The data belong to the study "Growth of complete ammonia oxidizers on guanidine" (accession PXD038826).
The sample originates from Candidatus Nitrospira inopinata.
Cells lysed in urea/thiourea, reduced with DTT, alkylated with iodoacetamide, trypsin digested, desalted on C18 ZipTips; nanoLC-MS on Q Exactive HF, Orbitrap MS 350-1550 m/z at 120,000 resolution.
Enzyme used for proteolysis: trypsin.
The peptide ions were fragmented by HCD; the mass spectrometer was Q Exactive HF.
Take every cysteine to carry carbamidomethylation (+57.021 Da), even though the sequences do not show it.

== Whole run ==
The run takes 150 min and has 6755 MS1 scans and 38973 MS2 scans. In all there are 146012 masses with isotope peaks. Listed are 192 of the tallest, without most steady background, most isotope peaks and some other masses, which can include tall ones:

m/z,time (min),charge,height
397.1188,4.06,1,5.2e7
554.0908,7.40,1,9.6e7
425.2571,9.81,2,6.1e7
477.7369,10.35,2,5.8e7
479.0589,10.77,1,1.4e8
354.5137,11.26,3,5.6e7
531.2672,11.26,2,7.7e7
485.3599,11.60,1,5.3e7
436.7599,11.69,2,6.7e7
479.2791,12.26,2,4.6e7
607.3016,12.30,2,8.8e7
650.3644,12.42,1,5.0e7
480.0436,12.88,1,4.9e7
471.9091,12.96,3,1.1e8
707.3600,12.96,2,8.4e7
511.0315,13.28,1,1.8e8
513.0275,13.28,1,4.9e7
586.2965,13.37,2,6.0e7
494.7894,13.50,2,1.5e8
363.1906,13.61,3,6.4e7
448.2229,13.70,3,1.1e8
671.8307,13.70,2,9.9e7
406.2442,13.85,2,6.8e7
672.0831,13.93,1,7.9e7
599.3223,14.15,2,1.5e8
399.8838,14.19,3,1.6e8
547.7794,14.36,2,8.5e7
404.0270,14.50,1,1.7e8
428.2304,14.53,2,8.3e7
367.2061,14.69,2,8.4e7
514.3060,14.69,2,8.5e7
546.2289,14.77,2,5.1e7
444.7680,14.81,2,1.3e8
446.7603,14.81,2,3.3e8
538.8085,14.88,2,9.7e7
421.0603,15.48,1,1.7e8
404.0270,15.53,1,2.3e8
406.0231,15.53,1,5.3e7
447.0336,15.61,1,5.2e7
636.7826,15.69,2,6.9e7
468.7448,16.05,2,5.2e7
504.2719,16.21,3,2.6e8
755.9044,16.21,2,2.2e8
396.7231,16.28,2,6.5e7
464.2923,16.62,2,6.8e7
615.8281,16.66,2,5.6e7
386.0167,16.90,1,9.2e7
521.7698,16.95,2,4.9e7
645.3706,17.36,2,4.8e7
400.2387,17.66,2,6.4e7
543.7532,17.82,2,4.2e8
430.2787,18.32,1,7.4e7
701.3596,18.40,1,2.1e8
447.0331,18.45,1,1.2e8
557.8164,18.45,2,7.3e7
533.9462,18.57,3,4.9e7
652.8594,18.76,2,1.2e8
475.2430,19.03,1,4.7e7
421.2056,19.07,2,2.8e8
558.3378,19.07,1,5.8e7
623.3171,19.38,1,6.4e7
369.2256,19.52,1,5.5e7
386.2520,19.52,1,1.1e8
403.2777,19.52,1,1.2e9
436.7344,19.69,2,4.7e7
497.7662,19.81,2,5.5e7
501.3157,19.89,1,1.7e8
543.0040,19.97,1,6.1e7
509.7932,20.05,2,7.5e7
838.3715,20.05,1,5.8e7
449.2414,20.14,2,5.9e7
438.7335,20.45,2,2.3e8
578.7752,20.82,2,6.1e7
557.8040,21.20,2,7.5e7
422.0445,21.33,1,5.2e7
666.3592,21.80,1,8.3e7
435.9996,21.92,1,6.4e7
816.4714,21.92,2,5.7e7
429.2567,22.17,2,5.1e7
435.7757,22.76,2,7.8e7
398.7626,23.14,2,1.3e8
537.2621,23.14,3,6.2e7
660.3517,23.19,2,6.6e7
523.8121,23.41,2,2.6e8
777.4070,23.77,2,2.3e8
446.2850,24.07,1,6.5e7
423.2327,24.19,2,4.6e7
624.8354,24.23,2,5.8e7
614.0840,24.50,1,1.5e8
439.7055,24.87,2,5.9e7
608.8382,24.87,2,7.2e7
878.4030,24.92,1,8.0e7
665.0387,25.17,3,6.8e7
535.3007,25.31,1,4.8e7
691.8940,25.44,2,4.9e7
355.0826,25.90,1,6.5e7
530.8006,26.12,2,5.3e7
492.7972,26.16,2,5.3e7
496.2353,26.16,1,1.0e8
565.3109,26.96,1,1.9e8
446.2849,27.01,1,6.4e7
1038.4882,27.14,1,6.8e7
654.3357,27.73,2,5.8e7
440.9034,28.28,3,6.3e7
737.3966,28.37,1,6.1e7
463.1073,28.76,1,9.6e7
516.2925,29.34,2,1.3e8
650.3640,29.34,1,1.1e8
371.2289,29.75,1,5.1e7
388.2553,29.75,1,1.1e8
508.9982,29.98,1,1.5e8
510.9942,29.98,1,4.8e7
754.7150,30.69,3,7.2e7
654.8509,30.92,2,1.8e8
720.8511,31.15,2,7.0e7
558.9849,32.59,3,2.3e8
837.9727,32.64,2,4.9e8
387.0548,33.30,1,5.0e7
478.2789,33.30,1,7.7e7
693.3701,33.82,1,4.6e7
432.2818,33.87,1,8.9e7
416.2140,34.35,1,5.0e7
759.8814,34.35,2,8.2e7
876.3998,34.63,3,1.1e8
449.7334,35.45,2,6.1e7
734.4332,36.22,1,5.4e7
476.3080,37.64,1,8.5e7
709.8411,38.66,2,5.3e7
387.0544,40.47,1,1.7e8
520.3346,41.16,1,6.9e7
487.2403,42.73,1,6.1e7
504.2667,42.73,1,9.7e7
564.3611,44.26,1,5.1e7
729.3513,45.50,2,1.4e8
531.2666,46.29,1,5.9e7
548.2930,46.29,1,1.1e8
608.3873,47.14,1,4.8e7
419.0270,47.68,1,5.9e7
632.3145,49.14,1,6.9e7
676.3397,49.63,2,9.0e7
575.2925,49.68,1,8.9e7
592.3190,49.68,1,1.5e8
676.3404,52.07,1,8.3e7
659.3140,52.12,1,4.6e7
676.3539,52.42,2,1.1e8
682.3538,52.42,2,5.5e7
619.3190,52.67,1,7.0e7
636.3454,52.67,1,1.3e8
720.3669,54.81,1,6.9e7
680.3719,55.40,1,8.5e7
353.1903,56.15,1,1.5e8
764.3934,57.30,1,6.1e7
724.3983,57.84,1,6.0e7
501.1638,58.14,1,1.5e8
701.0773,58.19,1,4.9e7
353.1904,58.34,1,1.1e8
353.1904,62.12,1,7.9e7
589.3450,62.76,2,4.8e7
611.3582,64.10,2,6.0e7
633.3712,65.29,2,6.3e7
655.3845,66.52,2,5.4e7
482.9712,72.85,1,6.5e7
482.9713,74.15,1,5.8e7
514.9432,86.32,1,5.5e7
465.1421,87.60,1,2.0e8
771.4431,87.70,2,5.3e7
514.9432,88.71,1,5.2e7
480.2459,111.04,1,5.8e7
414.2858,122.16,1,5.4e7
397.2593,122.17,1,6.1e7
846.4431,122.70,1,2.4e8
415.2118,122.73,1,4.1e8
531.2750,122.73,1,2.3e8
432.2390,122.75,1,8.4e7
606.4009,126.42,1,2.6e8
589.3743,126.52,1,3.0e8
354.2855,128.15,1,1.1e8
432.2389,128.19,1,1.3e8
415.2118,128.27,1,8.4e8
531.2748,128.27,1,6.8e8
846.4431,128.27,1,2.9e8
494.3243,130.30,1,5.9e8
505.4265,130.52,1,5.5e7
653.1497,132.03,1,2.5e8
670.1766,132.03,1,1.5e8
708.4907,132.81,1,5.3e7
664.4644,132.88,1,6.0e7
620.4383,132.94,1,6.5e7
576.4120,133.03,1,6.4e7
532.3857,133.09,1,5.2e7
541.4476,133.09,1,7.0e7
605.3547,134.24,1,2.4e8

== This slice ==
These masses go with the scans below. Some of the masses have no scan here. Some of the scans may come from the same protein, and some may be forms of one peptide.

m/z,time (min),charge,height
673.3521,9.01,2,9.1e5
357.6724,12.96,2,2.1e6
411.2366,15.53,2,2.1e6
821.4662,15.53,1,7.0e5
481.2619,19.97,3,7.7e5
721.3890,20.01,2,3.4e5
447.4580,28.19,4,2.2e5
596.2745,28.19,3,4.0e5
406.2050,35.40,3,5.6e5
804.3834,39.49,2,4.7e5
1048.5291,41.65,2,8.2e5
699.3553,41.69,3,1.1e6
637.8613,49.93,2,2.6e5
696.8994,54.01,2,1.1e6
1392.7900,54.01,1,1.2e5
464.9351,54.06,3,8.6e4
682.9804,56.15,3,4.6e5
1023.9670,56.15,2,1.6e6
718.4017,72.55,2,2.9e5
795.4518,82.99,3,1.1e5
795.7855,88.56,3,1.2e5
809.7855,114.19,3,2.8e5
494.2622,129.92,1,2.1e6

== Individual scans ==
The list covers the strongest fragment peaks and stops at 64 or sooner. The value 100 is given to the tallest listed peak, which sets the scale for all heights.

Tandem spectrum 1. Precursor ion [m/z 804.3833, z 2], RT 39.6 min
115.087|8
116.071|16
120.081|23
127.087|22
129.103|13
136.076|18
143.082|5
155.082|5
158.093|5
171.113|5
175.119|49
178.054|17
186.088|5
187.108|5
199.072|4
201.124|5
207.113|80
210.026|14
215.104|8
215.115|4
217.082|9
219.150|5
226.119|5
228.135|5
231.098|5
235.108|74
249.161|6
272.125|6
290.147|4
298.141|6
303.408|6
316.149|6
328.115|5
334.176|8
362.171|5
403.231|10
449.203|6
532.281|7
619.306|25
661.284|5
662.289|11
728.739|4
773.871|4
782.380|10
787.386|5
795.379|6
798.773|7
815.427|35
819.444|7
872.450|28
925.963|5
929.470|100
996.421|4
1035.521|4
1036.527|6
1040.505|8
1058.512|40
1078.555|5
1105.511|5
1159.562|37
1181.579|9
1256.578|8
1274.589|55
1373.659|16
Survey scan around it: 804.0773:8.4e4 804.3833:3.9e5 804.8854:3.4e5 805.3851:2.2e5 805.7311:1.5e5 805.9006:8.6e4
Candidate: SFVDTEGGPVSELDR
Estimated probability: 0.99
Other possibilities: nothing close
Ions assigned:
* 175.119 = y1
* 290.147 = y2
* 403.231 = y3
* 619.306 = y5
* 815.427 = y7
* 872.450 = y8
* 929.470 = y9
* 1058.512 = y10
* 1159.562 = y11
* 1274.589 = y12
* 1373.659 = y13
* 235.108 = b2
* 334.176 = b3
* 449.203 = b4
* 158.093 = y1-NH3
* 1040.505 = y10-H2O
* 1256.578 = y12-H2O
* 661.284 = b6-H2O
* 207.113 = a2
* 795.379 = parent-H2O++
* 127.087 = internal GP-CO
* 155.082 = internal GP
* 187.108 = internal VS
* 199.072 = internal DT-H2O
* 215.104 = internal VD
* 217.082 = internal DT
* 231.098 = internal TE
* 298.141 = internal VDT-H2O
* 316.149 = internal VDT
* 362.171 = internal FVD
* 120.081 = F immonium

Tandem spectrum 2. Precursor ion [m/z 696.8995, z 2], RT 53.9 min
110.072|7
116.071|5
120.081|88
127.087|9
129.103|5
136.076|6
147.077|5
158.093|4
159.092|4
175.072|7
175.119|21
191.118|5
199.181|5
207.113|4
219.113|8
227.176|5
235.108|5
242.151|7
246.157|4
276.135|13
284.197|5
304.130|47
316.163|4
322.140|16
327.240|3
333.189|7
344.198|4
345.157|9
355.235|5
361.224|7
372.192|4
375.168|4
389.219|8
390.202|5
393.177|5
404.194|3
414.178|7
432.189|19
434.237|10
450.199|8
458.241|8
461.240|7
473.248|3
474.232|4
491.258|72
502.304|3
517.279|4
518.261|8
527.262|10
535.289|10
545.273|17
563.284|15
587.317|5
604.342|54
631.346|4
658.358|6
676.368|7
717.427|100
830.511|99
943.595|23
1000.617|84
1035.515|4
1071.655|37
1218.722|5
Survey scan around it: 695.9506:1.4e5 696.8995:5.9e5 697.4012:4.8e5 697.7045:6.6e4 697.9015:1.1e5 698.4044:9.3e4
Candidate: SSFAGLIILGTSAR
Estimated probability: 0.99
Other possibilities: nothing close
Ions assigned:
* 175.119 = y1
* 246.157 = y2
* 333.189 = y3
* 434.237 = y4
* 491.258 = y5
* 604.342 = y6
* 717.427 = y7
* 830.511 = y8
* 943.595 = y9
* 1000.617 = y10
* 1071.655 = y11
* 1218.722 = y12
* 175.072 = b2
* 322.140 = b3
* 393.177 = b4
* 450.199 = b5
* 563.284 = b6
* 676.368 = b7
* 158.093 = y1-NH3
* 316.163 = y3-NH3
* 473.248 = y5-H2O
* 474.232 = y5-NH3
* 587.317 = y6-NH3
* 304.130 = b3-H2O
* 375.168 = b4-H2O
* 432.189 = b5-H2O
* 545.273 = b6-H2O
* 658.358 = b7-H2O
* 147.077 = a2
* 535.289 = a6
* 191.118 = internal FA-CO
* 199.181 = internal LI-CO
* 207.113 = internal SF-CO
* 219.113 = internal FA
* 227.176 = internal LI
* 235.108 = internal SF
* 242.151 = internal AGL
* 276.135 = internal FAG
* 284.197 = internal GLI
* 355.235 = internal AGLI
* 389.219 = internal FAGL
* 120.081 = F immonium

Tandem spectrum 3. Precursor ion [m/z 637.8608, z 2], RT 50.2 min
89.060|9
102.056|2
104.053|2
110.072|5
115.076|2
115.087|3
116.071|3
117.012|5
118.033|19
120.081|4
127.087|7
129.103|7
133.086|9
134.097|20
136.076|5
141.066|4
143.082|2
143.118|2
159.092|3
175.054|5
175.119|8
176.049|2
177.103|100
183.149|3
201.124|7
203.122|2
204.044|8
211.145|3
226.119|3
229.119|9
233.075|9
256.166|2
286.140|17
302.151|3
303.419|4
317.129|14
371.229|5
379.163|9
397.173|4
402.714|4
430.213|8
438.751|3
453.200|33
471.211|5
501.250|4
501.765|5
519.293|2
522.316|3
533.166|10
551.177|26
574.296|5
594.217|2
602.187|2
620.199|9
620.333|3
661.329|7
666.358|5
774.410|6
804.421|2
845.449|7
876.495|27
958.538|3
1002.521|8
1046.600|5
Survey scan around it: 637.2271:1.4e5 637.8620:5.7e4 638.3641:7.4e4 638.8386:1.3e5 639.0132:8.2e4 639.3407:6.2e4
Candidate: VEGLPLFSSGLR
Estimated probability: 0.85
Other possibilities: nothing close
Ions assigned:
* 175.119 = y1
* 519.293 = y5
* 666.358 = y6
* 876.495 = y8
* 438.751 = y8++
* 1046.600 = y10
* 229.119 = b2
* 286.140 = b3
* 201.124 = a2
* 102.056 = E immonium
* 120.081 = F immonium

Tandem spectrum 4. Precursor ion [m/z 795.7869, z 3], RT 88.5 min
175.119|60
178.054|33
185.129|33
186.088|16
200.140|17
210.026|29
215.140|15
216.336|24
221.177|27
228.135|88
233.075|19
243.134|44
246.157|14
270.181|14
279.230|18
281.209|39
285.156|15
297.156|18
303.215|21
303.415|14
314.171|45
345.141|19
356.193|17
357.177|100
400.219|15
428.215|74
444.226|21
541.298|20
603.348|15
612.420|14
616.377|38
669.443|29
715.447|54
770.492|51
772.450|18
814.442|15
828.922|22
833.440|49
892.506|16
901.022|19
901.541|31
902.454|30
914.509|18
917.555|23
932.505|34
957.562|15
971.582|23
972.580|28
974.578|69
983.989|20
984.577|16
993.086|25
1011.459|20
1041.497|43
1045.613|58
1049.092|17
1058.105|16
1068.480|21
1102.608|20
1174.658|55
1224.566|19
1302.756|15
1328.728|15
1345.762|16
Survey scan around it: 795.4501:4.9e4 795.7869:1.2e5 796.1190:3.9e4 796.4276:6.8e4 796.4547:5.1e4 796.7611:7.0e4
Candidate: IGSLLTVEAGELVGIVTESDLIR at M+1
Estimated probability: 0.60
Other possibilities: nothing close
Ions assigned:
* 175.119 = y1
* 603.348 = y5
* 833.440 = y7
* 932.505 = y8
* 1102.608 = y10

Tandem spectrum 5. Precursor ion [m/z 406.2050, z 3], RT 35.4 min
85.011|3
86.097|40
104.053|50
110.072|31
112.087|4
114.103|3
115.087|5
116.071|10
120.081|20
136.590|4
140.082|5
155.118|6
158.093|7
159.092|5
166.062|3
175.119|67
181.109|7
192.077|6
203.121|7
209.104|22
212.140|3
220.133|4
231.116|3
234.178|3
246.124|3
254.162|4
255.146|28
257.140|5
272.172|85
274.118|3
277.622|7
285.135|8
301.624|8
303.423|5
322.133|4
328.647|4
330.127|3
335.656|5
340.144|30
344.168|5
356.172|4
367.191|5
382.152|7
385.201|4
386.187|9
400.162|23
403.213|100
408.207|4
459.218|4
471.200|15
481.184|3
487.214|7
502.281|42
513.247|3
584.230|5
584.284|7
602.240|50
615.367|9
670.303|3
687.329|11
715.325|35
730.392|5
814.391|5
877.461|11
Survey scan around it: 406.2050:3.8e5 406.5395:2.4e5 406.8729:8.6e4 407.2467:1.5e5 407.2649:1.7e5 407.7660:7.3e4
Candidate: MAHFDLVMPR
Estimated probability: 0.99
Other possibilities: nothing close
Ions assigned:
* 175.119 = y1
* 272.172 = y2
* 136.590 = y2++
* 403.213 = y3
* 502.281 = y4
* 615.367 = y5
* 730.392 = y6
* 877.461 = y7
* 340.144 = b3
* 487.214 = b4
* 602.240 = b5
* 301.624 = b5++
* 715.325 = b6
* 814.391 = b7
* 158.093 = y1-NH3
* 254.162 = y2-H2O
* 255.146 = y2-NH3
* 385.201 = y3-H2O
* 386.187 = y3-NH3
* 322.133 = b3-H2O
* 584.230 = b5-H2O
* 459.218 = a4
* 687.329 = a6
* 181.109 = internal AH-CO
* 203.121 = internal VM-CO
* 209.104 = internal AH
* 231.116 = internal VM
* 257.140 = internal HF-CO
* 285.135 = internal HF
* 356.172 = internal AHF
* 400.162 = internal HFD
* 471.200 = internal AHFD
* 513.247 = internal HFDL
* 86.097 = L/I immonium
* 104.053 = M immonium
* 110.072 = H immonium
* 112.087 = R-NH3 immonium
* 120.081 = F immonium

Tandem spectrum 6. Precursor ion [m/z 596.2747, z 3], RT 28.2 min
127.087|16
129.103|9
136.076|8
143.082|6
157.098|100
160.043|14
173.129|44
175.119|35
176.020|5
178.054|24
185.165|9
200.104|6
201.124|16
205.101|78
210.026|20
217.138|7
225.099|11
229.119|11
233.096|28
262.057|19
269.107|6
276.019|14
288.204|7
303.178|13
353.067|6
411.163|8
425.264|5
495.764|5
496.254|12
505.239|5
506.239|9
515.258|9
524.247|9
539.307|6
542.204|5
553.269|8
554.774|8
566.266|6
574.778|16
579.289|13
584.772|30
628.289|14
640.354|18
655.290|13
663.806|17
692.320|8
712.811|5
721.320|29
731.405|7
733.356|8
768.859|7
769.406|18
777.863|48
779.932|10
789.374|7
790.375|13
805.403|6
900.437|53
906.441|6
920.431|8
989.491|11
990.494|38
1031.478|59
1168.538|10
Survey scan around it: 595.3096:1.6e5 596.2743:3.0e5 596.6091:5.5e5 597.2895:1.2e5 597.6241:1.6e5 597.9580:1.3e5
Candidate: TMLDASHMMETNHIR
Estimated probability: 0.99
Other possibilities: nothing close
Ions assigned:
* 175.119 = y1
* 288.204 = y2
* 425.264 = y3
* 539.307 = y4
* 640.354 = y5
* 900.437 = y7
* 1031.478 = y8
* 1168.538 = y9
* 584.772 = y9++
* 628.289 = y10++
* 663.806 = y11++
* 721.320 = y12++
* 777.863 = y13++
* 233.096 = b2
* 655.290 = y11-NH3++
* 712.811 = y12-NH3++
* 768.859 = y13-H2O++
* 205.101 = a2
* 201.124 = internal LD-CO
* 225.099 = internal SH
* 229.119 = internal LD
* 269.107 = internal HM
* 411.163 = internal DASH

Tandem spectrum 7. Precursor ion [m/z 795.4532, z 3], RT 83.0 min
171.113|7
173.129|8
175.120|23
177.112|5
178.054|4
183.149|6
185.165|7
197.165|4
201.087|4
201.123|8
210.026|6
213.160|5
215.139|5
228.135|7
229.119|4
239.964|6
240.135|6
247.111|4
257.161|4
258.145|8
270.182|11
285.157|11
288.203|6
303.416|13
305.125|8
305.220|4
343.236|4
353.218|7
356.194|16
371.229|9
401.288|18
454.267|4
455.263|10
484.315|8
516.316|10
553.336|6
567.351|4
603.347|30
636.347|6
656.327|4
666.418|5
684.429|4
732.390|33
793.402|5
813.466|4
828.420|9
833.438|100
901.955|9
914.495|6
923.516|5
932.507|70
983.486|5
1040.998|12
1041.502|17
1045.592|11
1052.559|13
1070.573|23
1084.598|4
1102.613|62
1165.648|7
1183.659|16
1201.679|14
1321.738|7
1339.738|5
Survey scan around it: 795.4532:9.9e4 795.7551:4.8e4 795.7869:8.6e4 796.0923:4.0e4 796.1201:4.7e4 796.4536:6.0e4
Candidate: IGSLLTVEAGELVGIVTESDLIR
Estimated probability: 0.99
Other possibilities: nothing close
Ions assigned:
* 175.120 = y1
* 288.203 = y2
* 401.288 = y3
* 516.316 = y4
* 603.347 = y5
* 732.390 = y6
* 833.438 = y7
* 932.507 = y8
* 1045.592 = y9
* 1102.613 = y10
* 1201.679 = y11
* 171.113 = b2
* 258.145 = b3
* 371.229 = b4
* 484.315 = b5
* 684.429 = b7
* 813.466 = b8
* 1070.573 = b11
* 1183.659 = b12
* 1339.738 = b14
* 914.495 = y8-H2O
* 1084.598 = y10-H2O
* 240.135 = b3-H2O
* 353.218 = b4-H2O
* 567.351 = b6-H2O
* 666.418 = b7-H2O
* 923.516 = b10-H2O
* 1052.559 = b11-H2O
* 1165.648 = b12-H2O
* 1321.738 = b14-H2O
* 343.236 = a4
* 173.129 = internal SL-CO
* 185.165 = internal LV-CO
* 201.087 = internal EA
* 201.123 = internal SL
* 213.160 = internal LV
* 215.139 = internal LT
* 229.119 = internal VE
* 270.182 = internal LVG

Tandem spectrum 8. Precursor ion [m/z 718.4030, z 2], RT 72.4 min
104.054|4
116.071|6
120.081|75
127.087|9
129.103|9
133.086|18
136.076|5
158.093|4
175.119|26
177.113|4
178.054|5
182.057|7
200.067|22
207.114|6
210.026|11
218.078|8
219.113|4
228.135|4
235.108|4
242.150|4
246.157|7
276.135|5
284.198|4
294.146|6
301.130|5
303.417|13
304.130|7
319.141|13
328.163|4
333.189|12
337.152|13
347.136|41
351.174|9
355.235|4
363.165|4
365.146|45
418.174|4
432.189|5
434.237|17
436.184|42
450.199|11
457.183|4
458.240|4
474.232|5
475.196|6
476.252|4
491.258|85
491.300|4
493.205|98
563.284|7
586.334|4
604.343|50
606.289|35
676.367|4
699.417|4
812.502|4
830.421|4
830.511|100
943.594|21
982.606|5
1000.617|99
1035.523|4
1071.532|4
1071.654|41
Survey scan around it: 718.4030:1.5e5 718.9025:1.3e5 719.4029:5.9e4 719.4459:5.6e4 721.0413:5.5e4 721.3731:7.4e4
Relative to scan 2, this peptide measures about 43.01 Da heavier. Recurring here: that scan's y3, y4, y5, y6, y8, y9, y10 and y11. Shifted by that mass: that scan's b2 to 218.078, b3 to 365.146, b4 to 436.184, b5 to 493.205, b6 to 606.289.
Candidate: (+43.01)-SSFAGLIILGTSAR
Estimated probability: 0.90
Other possibilities: nothing close
Ions assigned:
* 175.119 = y1
* 246.157 = y2
* 333.189 = y3
* 434.237 = y4
* 491.258 = y5
* 604.343 = y6
* 830.511 = y8
* 943.594 = y9
* 1000.617 = y10
* 1071.654 = y11
* 218.078 = b2
* 365.146 = b3
* 436.184 = b4
* 493.205 = b5
* 606.289 = b6
* 158.093 = y1-NH3
* 474.232 = y5-NH3
* 586.334 = y6-H2O
* 699.417 = y7-H2O
* 812.502 = y8-H2O
* 982.606 = y10-H2O
* 200.067 = b2-H2O
* 347.136 = b3-H2O
* 418.174 = b4-H2O
* 475.196 = b5-H2O
* 337.152 = a3
* 207.114 = internal SF-CO
* 219.113 = internal FA
* 235.108 = internal SF
* 242.150 = internal AGL
* 276.135 = internal FAG
* 284.198 = internal GLI
* 355.235 = internal AGLI
* 363.165 = internal SFAG
* 120.081 = F immonium

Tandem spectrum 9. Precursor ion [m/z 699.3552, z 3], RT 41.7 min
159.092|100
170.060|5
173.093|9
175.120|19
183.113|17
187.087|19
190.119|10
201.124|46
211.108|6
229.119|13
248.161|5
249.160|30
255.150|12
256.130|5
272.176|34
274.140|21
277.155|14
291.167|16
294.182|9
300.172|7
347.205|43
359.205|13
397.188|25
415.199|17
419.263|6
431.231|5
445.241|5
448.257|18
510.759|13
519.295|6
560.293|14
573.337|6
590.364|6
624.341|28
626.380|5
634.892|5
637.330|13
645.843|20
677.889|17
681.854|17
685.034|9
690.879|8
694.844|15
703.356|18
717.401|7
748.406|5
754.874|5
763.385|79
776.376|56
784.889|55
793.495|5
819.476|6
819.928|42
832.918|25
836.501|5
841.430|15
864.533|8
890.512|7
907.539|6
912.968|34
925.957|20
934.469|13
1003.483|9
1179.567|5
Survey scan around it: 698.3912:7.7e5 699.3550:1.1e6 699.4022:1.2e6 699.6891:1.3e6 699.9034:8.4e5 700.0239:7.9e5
Candidate: EVWIYDK(+43.01)VSTDRVDTAR
Estimated probability: 0.85
Other possibilities: nothing close
Ions assigned:
* 175.120 = y1
* 347.205 = y3
* 717.401 = y6
* 359.205 = y6++
* 510.759 = y9++
* 560.293 = y10++
* 645.843 = y11++
* 703.356 = y12++
* 784.889 = y13++
* 841.430 = y14++
* 934.469 = y15++
* 229.119 = b2
* 415.199 = b3
* 925.957 = b15++
* 1003.483 = y9-NH3
* 637.330 = y11-NH3++
* 694.844 = y12-NH3++
* 776.376 = y13-NH3++
* 832.918 = y14-NH3++
* 211.108 = b2-H2O
* 397.188 = b3-H2O
* 201.124 = a2
* 173.093 = internal TA
* 249.160 = internal IY-CO
* 272.176 = internal WI-CO
* 277.155 = internal IY
* 300.172 = internal WI
* 159.092 = W immonium

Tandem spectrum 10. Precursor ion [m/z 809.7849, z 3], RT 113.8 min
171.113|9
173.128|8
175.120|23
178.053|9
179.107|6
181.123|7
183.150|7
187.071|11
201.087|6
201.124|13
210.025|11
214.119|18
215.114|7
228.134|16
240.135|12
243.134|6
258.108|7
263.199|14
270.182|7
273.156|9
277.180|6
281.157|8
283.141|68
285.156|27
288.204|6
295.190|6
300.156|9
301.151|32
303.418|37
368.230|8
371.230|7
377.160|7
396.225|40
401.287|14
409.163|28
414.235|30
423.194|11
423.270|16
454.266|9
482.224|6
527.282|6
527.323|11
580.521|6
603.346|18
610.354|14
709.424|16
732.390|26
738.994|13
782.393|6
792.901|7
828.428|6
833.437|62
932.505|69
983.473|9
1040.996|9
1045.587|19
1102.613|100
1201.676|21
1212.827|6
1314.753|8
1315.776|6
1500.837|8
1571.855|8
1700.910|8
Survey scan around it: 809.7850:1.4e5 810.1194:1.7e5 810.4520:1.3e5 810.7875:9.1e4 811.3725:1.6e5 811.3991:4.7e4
Against scan 7, the neutral mass is about 43.00 Da heavier. Recurring here: scan 7's y3, y5, y6, y7, y8, y9, y10 and y11. Moved by the same mass: scan 7's b4 to 414.235, b5 to 527.323.
Candidate: (+43.01)-IGSLLTVEAGELVGIVTESDLIR
Estimated probability: 0.85
Other possibilities: nothing close
Ions assigned:
* 175.120 = y1
* 288.204 = y2
* 401.287 = y3
* 603.346 = y5
* 732.390 = y6
* 833.437 = y7
* 932.505 = y8
* 1045.587 = y9
* 1102.613 = y10
* 1201.676 = y11
* 1314.753 = y12
* 1500.837 = y14
* 1571.855 = y15
* 1700.910 = y16
* 214.119 = b2
* 301.151 = b3
* 414.235 = b4
* 527.323 = b5
* 283.141 = b3-H2O
* 396.225 = b4-H2O
* 610.354 = b6-H2O
* 709.424 = b7-H2O
* 273.156 = a3
* 171.113 = internal GI
* 173.128 = internal SL-CO
* 187.071 = internal GE
* 201.087 = internal EA
* 201.124 = internal SL
* 243.134 = internal EL
* 258.108 = internal EAG
* 270.182 = internal LVG
* 300.156 = internal VEA
* 371.230 = internal GSLL

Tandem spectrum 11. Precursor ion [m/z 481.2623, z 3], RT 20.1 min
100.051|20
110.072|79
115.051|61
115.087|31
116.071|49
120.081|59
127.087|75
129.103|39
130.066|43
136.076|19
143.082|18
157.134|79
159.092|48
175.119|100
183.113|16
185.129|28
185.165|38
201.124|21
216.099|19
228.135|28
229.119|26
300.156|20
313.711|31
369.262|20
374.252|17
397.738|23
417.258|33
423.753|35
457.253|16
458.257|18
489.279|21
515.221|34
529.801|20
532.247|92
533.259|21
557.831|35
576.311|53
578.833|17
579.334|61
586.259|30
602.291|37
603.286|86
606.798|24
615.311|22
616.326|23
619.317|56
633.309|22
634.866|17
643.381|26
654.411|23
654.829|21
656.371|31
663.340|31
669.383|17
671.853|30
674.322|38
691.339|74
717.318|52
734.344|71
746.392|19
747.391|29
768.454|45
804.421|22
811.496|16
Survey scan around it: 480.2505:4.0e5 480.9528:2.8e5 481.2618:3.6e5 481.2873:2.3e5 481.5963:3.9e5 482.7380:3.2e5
Candidate: VLRVWNAANREN
Estimated probability: 0.99
Other possibilities: nothing close
Ions assigned:
* 532.247 = y4
* 603.286 = y5
* 674.322 = y6
* 615.311 = y10++
* 671.853 = y11++
* 369.262 = b3
* 654.411 = b5
* 768.454 = b6
* 115.051 = y1-H2O
* 515.221 = y4-NH3
* 586.259 = y5-NH3
* 606.798 = y10-NH3++
* 663.340 = y11-NH3++
* 185.165 = a2
* 159.092 = W immonium

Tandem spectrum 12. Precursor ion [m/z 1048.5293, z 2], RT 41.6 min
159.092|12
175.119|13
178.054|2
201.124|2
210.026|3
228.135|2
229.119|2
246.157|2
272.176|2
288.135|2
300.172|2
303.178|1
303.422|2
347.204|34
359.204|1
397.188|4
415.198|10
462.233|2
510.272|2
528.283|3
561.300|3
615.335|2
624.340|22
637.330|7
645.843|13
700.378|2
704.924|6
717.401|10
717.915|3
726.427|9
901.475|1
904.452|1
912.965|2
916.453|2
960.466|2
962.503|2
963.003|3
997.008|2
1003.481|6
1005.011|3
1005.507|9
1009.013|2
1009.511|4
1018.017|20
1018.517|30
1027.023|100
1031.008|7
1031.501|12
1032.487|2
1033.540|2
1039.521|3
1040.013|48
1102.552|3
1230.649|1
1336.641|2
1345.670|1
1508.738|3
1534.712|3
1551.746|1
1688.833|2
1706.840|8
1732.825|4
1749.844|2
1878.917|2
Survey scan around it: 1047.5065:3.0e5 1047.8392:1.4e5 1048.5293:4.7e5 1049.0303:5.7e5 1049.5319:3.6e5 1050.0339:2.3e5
The same neutral mass as scan 9, in a different charge state and at about the same time. Recurring here: that scan's b2, b3, y1, y3, y6 and y11++.
Candidate: EVWIYDK(+43.01)VSTDRVDTAR
Estimated probability: 0.50
Other possibilities: nothing close
Ions assigned:
* 175.119 = y1
* 246.157 = y2
* 347.204 = y3
* 462.233 = y4
* 561.300 = y5
* 717.401 = y6
* 645.843 = y11++
* 229.119 = b2
* 415.198 = b3
* 528.283 = b4
* 1749.844 = b14
* 700.378 = y6-NH3
* 916.453 = y8-NH3
* 1003.481 = y9-NH3
* 1102.552 = y10-NH3
* 637.330 = y11-NH3++
* 1551.746 = y13-NH3
* 397.188 = b3-H2O
* 510.272 = b4-H2O
* 1732.825 = b14-NH3
* 201.124 = a2
* 1039.521 = parent-H2O++
* 1040.013 = parent-NH3++
* 272.176 = internal WI-CO
* 300.172 = internal WI
* 159.092 = W immonium

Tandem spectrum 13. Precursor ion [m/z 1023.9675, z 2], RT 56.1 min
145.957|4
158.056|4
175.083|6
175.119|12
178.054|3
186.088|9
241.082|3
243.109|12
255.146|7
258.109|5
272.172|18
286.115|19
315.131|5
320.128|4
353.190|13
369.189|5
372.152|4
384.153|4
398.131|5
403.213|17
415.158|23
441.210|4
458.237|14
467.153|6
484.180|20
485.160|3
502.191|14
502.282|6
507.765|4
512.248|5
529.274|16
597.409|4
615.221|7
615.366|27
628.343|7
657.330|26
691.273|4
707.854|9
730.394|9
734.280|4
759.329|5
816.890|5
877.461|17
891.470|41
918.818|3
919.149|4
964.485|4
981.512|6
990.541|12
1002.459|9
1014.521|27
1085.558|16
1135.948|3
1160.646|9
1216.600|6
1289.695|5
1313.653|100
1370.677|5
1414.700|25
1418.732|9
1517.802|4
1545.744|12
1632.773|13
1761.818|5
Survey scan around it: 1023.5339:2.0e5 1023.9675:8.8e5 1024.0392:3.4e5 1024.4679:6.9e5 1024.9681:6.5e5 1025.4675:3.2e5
Against scan 5, this peptide measures about 830.33 Da heavier. Shared peaks include that scan's y1, y2, y3, y4, y5, y6 and y7.
Candidate: (+43.01)-GGQESMTPMAHFDLVMPR
Estimated probability: 0.90
Other possibilities: nothing close
Ions assigned:
* 175.119 = y1
* 272.172 = y2
* 403.213 = y3
* 502.282 = y4
* 615.366 = y5
* 730.394 = y6
* 877.461 = y7
* 1014.521 = y8
* 1085.558 = y9
* 1216.600 = y10
* 1313.653 = y11
* 657.330 = y11++
* 1414.700 = y12
* 707.854 = y12++
* 1545.744 = y13
* 1632.773 = y14
* 816.890 = y14++
* 1761.818 = y15
* 158.056 = b2
* 286.115 = b3
* 415.158 = b4
* 502.191 = b5
* 734.280 = b7
* 255.146 = y2-NH3
* 398.131 = b4-NH3
* 484.180 = b5-H2O
* 485.160 = b5-NH3
* 615.221 = b6-H2O
* 186.088 = internal GQ
* 258.109 = internal QE
* 315.131 = internal GQE
* 320.128 = internal SMT

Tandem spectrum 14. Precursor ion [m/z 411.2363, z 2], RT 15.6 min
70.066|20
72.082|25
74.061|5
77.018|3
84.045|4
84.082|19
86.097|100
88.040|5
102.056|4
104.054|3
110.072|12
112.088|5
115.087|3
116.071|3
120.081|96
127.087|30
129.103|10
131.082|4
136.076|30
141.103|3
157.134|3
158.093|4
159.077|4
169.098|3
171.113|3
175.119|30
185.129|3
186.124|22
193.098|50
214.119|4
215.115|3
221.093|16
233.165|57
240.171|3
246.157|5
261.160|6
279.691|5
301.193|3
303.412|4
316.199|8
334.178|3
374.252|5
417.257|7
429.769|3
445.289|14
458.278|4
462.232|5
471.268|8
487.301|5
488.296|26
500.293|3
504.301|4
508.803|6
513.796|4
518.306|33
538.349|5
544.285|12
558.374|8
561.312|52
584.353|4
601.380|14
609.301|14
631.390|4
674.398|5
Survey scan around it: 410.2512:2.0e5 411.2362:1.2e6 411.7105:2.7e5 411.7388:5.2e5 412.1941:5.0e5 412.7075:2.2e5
Candidate: FLGAK(+43.01)SR
Estimated probability: 0.85
Other possibilities: nothing close
Ions assigned:
* 175.119 = y1
* 561.312 = y5
* 674.398 = y6
* 261.160 = b2
* 158.093 = y1-NH3
* 544.285 = y5-NH3
* 233.165 = a2
* 171.113 = internal LG
* 86.097 = L/I immonium
* 112.088 = R-NH3 immonium
* 120.081 = F immonium

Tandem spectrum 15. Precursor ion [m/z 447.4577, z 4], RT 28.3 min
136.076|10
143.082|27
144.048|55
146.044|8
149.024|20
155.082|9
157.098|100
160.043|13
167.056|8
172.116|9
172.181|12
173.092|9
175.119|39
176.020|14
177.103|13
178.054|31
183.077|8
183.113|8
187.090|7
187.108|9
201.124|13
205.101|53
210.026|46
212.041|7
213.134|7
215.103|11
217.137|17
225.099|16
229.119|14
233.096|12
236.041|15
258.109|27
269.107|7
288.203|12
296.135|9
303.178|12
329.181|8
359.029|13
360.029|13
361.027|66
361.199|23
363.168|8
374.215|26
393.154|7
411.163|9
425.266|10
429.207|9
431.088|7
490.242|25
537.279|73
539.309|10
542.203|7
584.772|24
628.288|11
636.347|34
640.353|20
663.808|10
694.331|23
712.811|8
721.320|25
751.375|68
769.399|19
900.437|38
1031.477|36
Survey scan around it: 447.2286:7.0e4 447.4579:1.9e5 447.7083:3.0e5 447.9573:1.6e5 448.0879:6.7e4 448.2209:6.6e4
The same neutral mass as scan 6, at another charge and at about the same time. Shared peaks include scan 6's y4, y5, y7, y8, y9++, y10++, y11++ and y12++.
Candidate: TMLDASHMMETNHIR
Estimated probability: 0.99
Other possibilities: nothing close
Ions assigned:
* 175.119 = y1
* 288.203 = y2
* 425.266 = y3
* 213.134 = y3++
* 539.309 = y4
* 640.353 = y5
* 769.399 = y6
* 900.437 = y7
* 1031.477 = y8
* 584.772 = y9++
* 628.288 = y10++
* 663.808 = y11++
* 721.320 = y12++
* 233.096 = b2
* 712.811 = y12-NH3++
* 205.101 = a2
* 296.135 = internal ASH
* 411.163 = internal DASH

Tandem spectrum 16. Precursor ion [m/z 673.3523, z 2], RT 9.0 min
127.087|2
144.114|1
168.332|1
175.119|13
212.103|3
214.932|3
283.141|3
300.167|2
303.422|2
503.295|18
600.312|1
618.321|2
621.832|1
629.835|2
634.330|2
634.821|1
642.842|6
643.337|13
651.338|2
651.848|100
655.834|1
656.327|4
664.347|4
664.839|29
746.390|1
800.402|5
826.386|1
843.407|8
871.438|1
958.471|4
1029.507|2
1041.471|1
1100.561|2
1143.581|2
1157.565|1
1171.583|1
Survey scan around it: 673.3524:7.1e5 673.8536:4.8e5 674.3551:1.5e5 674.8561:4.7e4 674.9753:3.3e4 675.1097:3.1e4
Candidate: (+43.01)-KGAASNRDGGTIR
Estimated probability: 0.30
Other possibilities: K(+43.01)GAASNRDGGTIR (0.05)
Ions assigned (top candidate):
* 175.119 = y1
* 503.295 = y5
* 618.321 = y6
* 300.167 = b3
* 843.407 = b8
* 1171.583 = b12
* 600.312 = y6-H2O
* 871.438 = y8-NH3
* 958.471 = y9-NH3
* 1029.507 = y10-NH3
* 1157.565 = y12-NH3
* 212.103 = b2-NH3
* 283.141 = b3-NH3
* 826.386 = b8-NH3
* 1041.471 = b11-NH3
* 144.114 = a1
* 1143.581 = a12
* 664.347 = parent-H2O++
* 664.839 = parent-NH3++

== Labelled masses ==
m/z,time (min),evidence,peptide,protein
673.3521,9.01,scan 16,(+43.01)-KGAASNRDGGTIR (only a guess),"CBS domain-containing protein (A0A0S4KQX0), if the peptide is right"
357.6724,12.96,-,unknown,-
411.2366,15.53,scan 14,FLGAK(+43.01)SR,CBS domain-containing protein (A0A0S4KQX0)
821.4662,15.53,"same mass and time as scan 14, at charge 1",FLGAK(+43.01)SR,CBS domain-containing protein (A0A0S4KQX0)
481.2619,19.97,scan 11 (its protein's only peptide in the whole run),VLRVWNAANREN,kdsA (rests on one peptide)
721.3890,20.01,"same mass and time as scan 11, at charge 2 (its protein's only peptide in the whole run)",VLRVWNAANREN,kdsA (rests on one peptide)
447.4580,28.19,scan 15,TMLDASHMMETNHIR,CBS domain-containing protein (A0A0S4KQX0)
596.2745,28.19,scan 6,TMLDASHMMETNHIR,CBS domain-containing protein (A0A0S4KQX0)
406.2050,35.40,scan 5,MAHFDLVMPR,Multicopper oxidase (A0A0S4KPR2)
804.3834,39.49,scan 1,SFVDTEGGPVSELDR,CBS domain-containing protein (A0A0S4KQX0)
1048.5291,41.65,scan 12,EVWIYDK(+43.01)VSTDRVDTAR (uncertain),"Lipoprotein SmpA/OmlA domain-containing protein (A0A0S4KY91), if the peptide is right"
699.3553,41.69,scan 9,EVWIYDK(+43.01)VSTDRVDTAR,Lipoprotein SmpA/OmlA domain-containing protein (A0A0S4KY91)
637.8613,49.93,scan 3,VEGLPLFSSGLR,Multicopper oxidase (A0A0S4KPR2)
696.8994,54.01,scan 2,SSFAGLIILGTSAR,Lipoprotein SmpA/OmlA domain-containing protein (A0A0S4KY91)
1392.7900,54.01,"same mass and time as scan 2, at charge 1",SSFAGLIILGTSAR,Lipoprotein SmpA/OmlA domain-containing protein (A0A0S4KY91)
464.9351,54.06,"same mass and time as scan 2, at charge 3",SSFAGLIILGTSAR,Lipoprotein SmpA/OmlA domain-containing protein (A0A0S4KY91)
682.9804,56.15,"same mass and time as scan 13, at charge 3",(+43.01)-GGQESMTPMAHFDLVMPR,Multicopper oxidase (A0A0S4KPR2)
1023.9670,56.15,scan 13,(+43.01)-GGQESMTPMAHFDLVMPR,Multicopper oxidase (A0A0S4KPR2)
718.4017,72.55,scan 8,(+43.01)-SSFAGLIILGTSAR,Lipoprotein SmpA/OmlA domain-containing protein (A0A0S4KY91)
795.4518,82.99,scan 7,IGSLLTVEAGELVGIVTESDLIR,CBS domain-containing protein (A0A0S4KQX0)
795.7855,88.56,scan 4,IGSLLTVEAGELVGIVTESDLIR at M+1 (uncertain),"CBS domain-containing protein (A0A0S4KQX0), if the peptide is right"
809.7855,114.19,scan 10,(+43.01)-IGSLLTVEAGELVGIVTESDLIR,CBS domain-containing protein (A0A0S4KQX0)
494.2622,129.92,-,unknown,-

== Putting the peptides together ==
- Scans 1, 6, 7, 10, 14 and 15: 4 peptides of CBS domain-containing protein (NITINOP_0591, A0A0S4KQX0, Candidatus Nitrospira). These scans cover residues 122-136, 158-172, 206-228 and 303-309 of its 311 residues. Scans 4 and 16 may belong here too.
- Scans 2, 8 and 9: 2 peptides of Lipoprotein SmpA/OmlA domain-containing protein (NITINOP_3325, A0A0S4KY91, Candidatus Nitrospira). These scans cover residues 66-96 of its 129 residues. Scan 12 may belong here too.
- Scans 3, 5 and 13: 3 peptides of Multicopper oxidase (NITINOP_1014, A0A0S4KPR2, Candidatus Nitrospira). These scans cover residues 2223-2240 and 2271-2282 of its 2288 residues.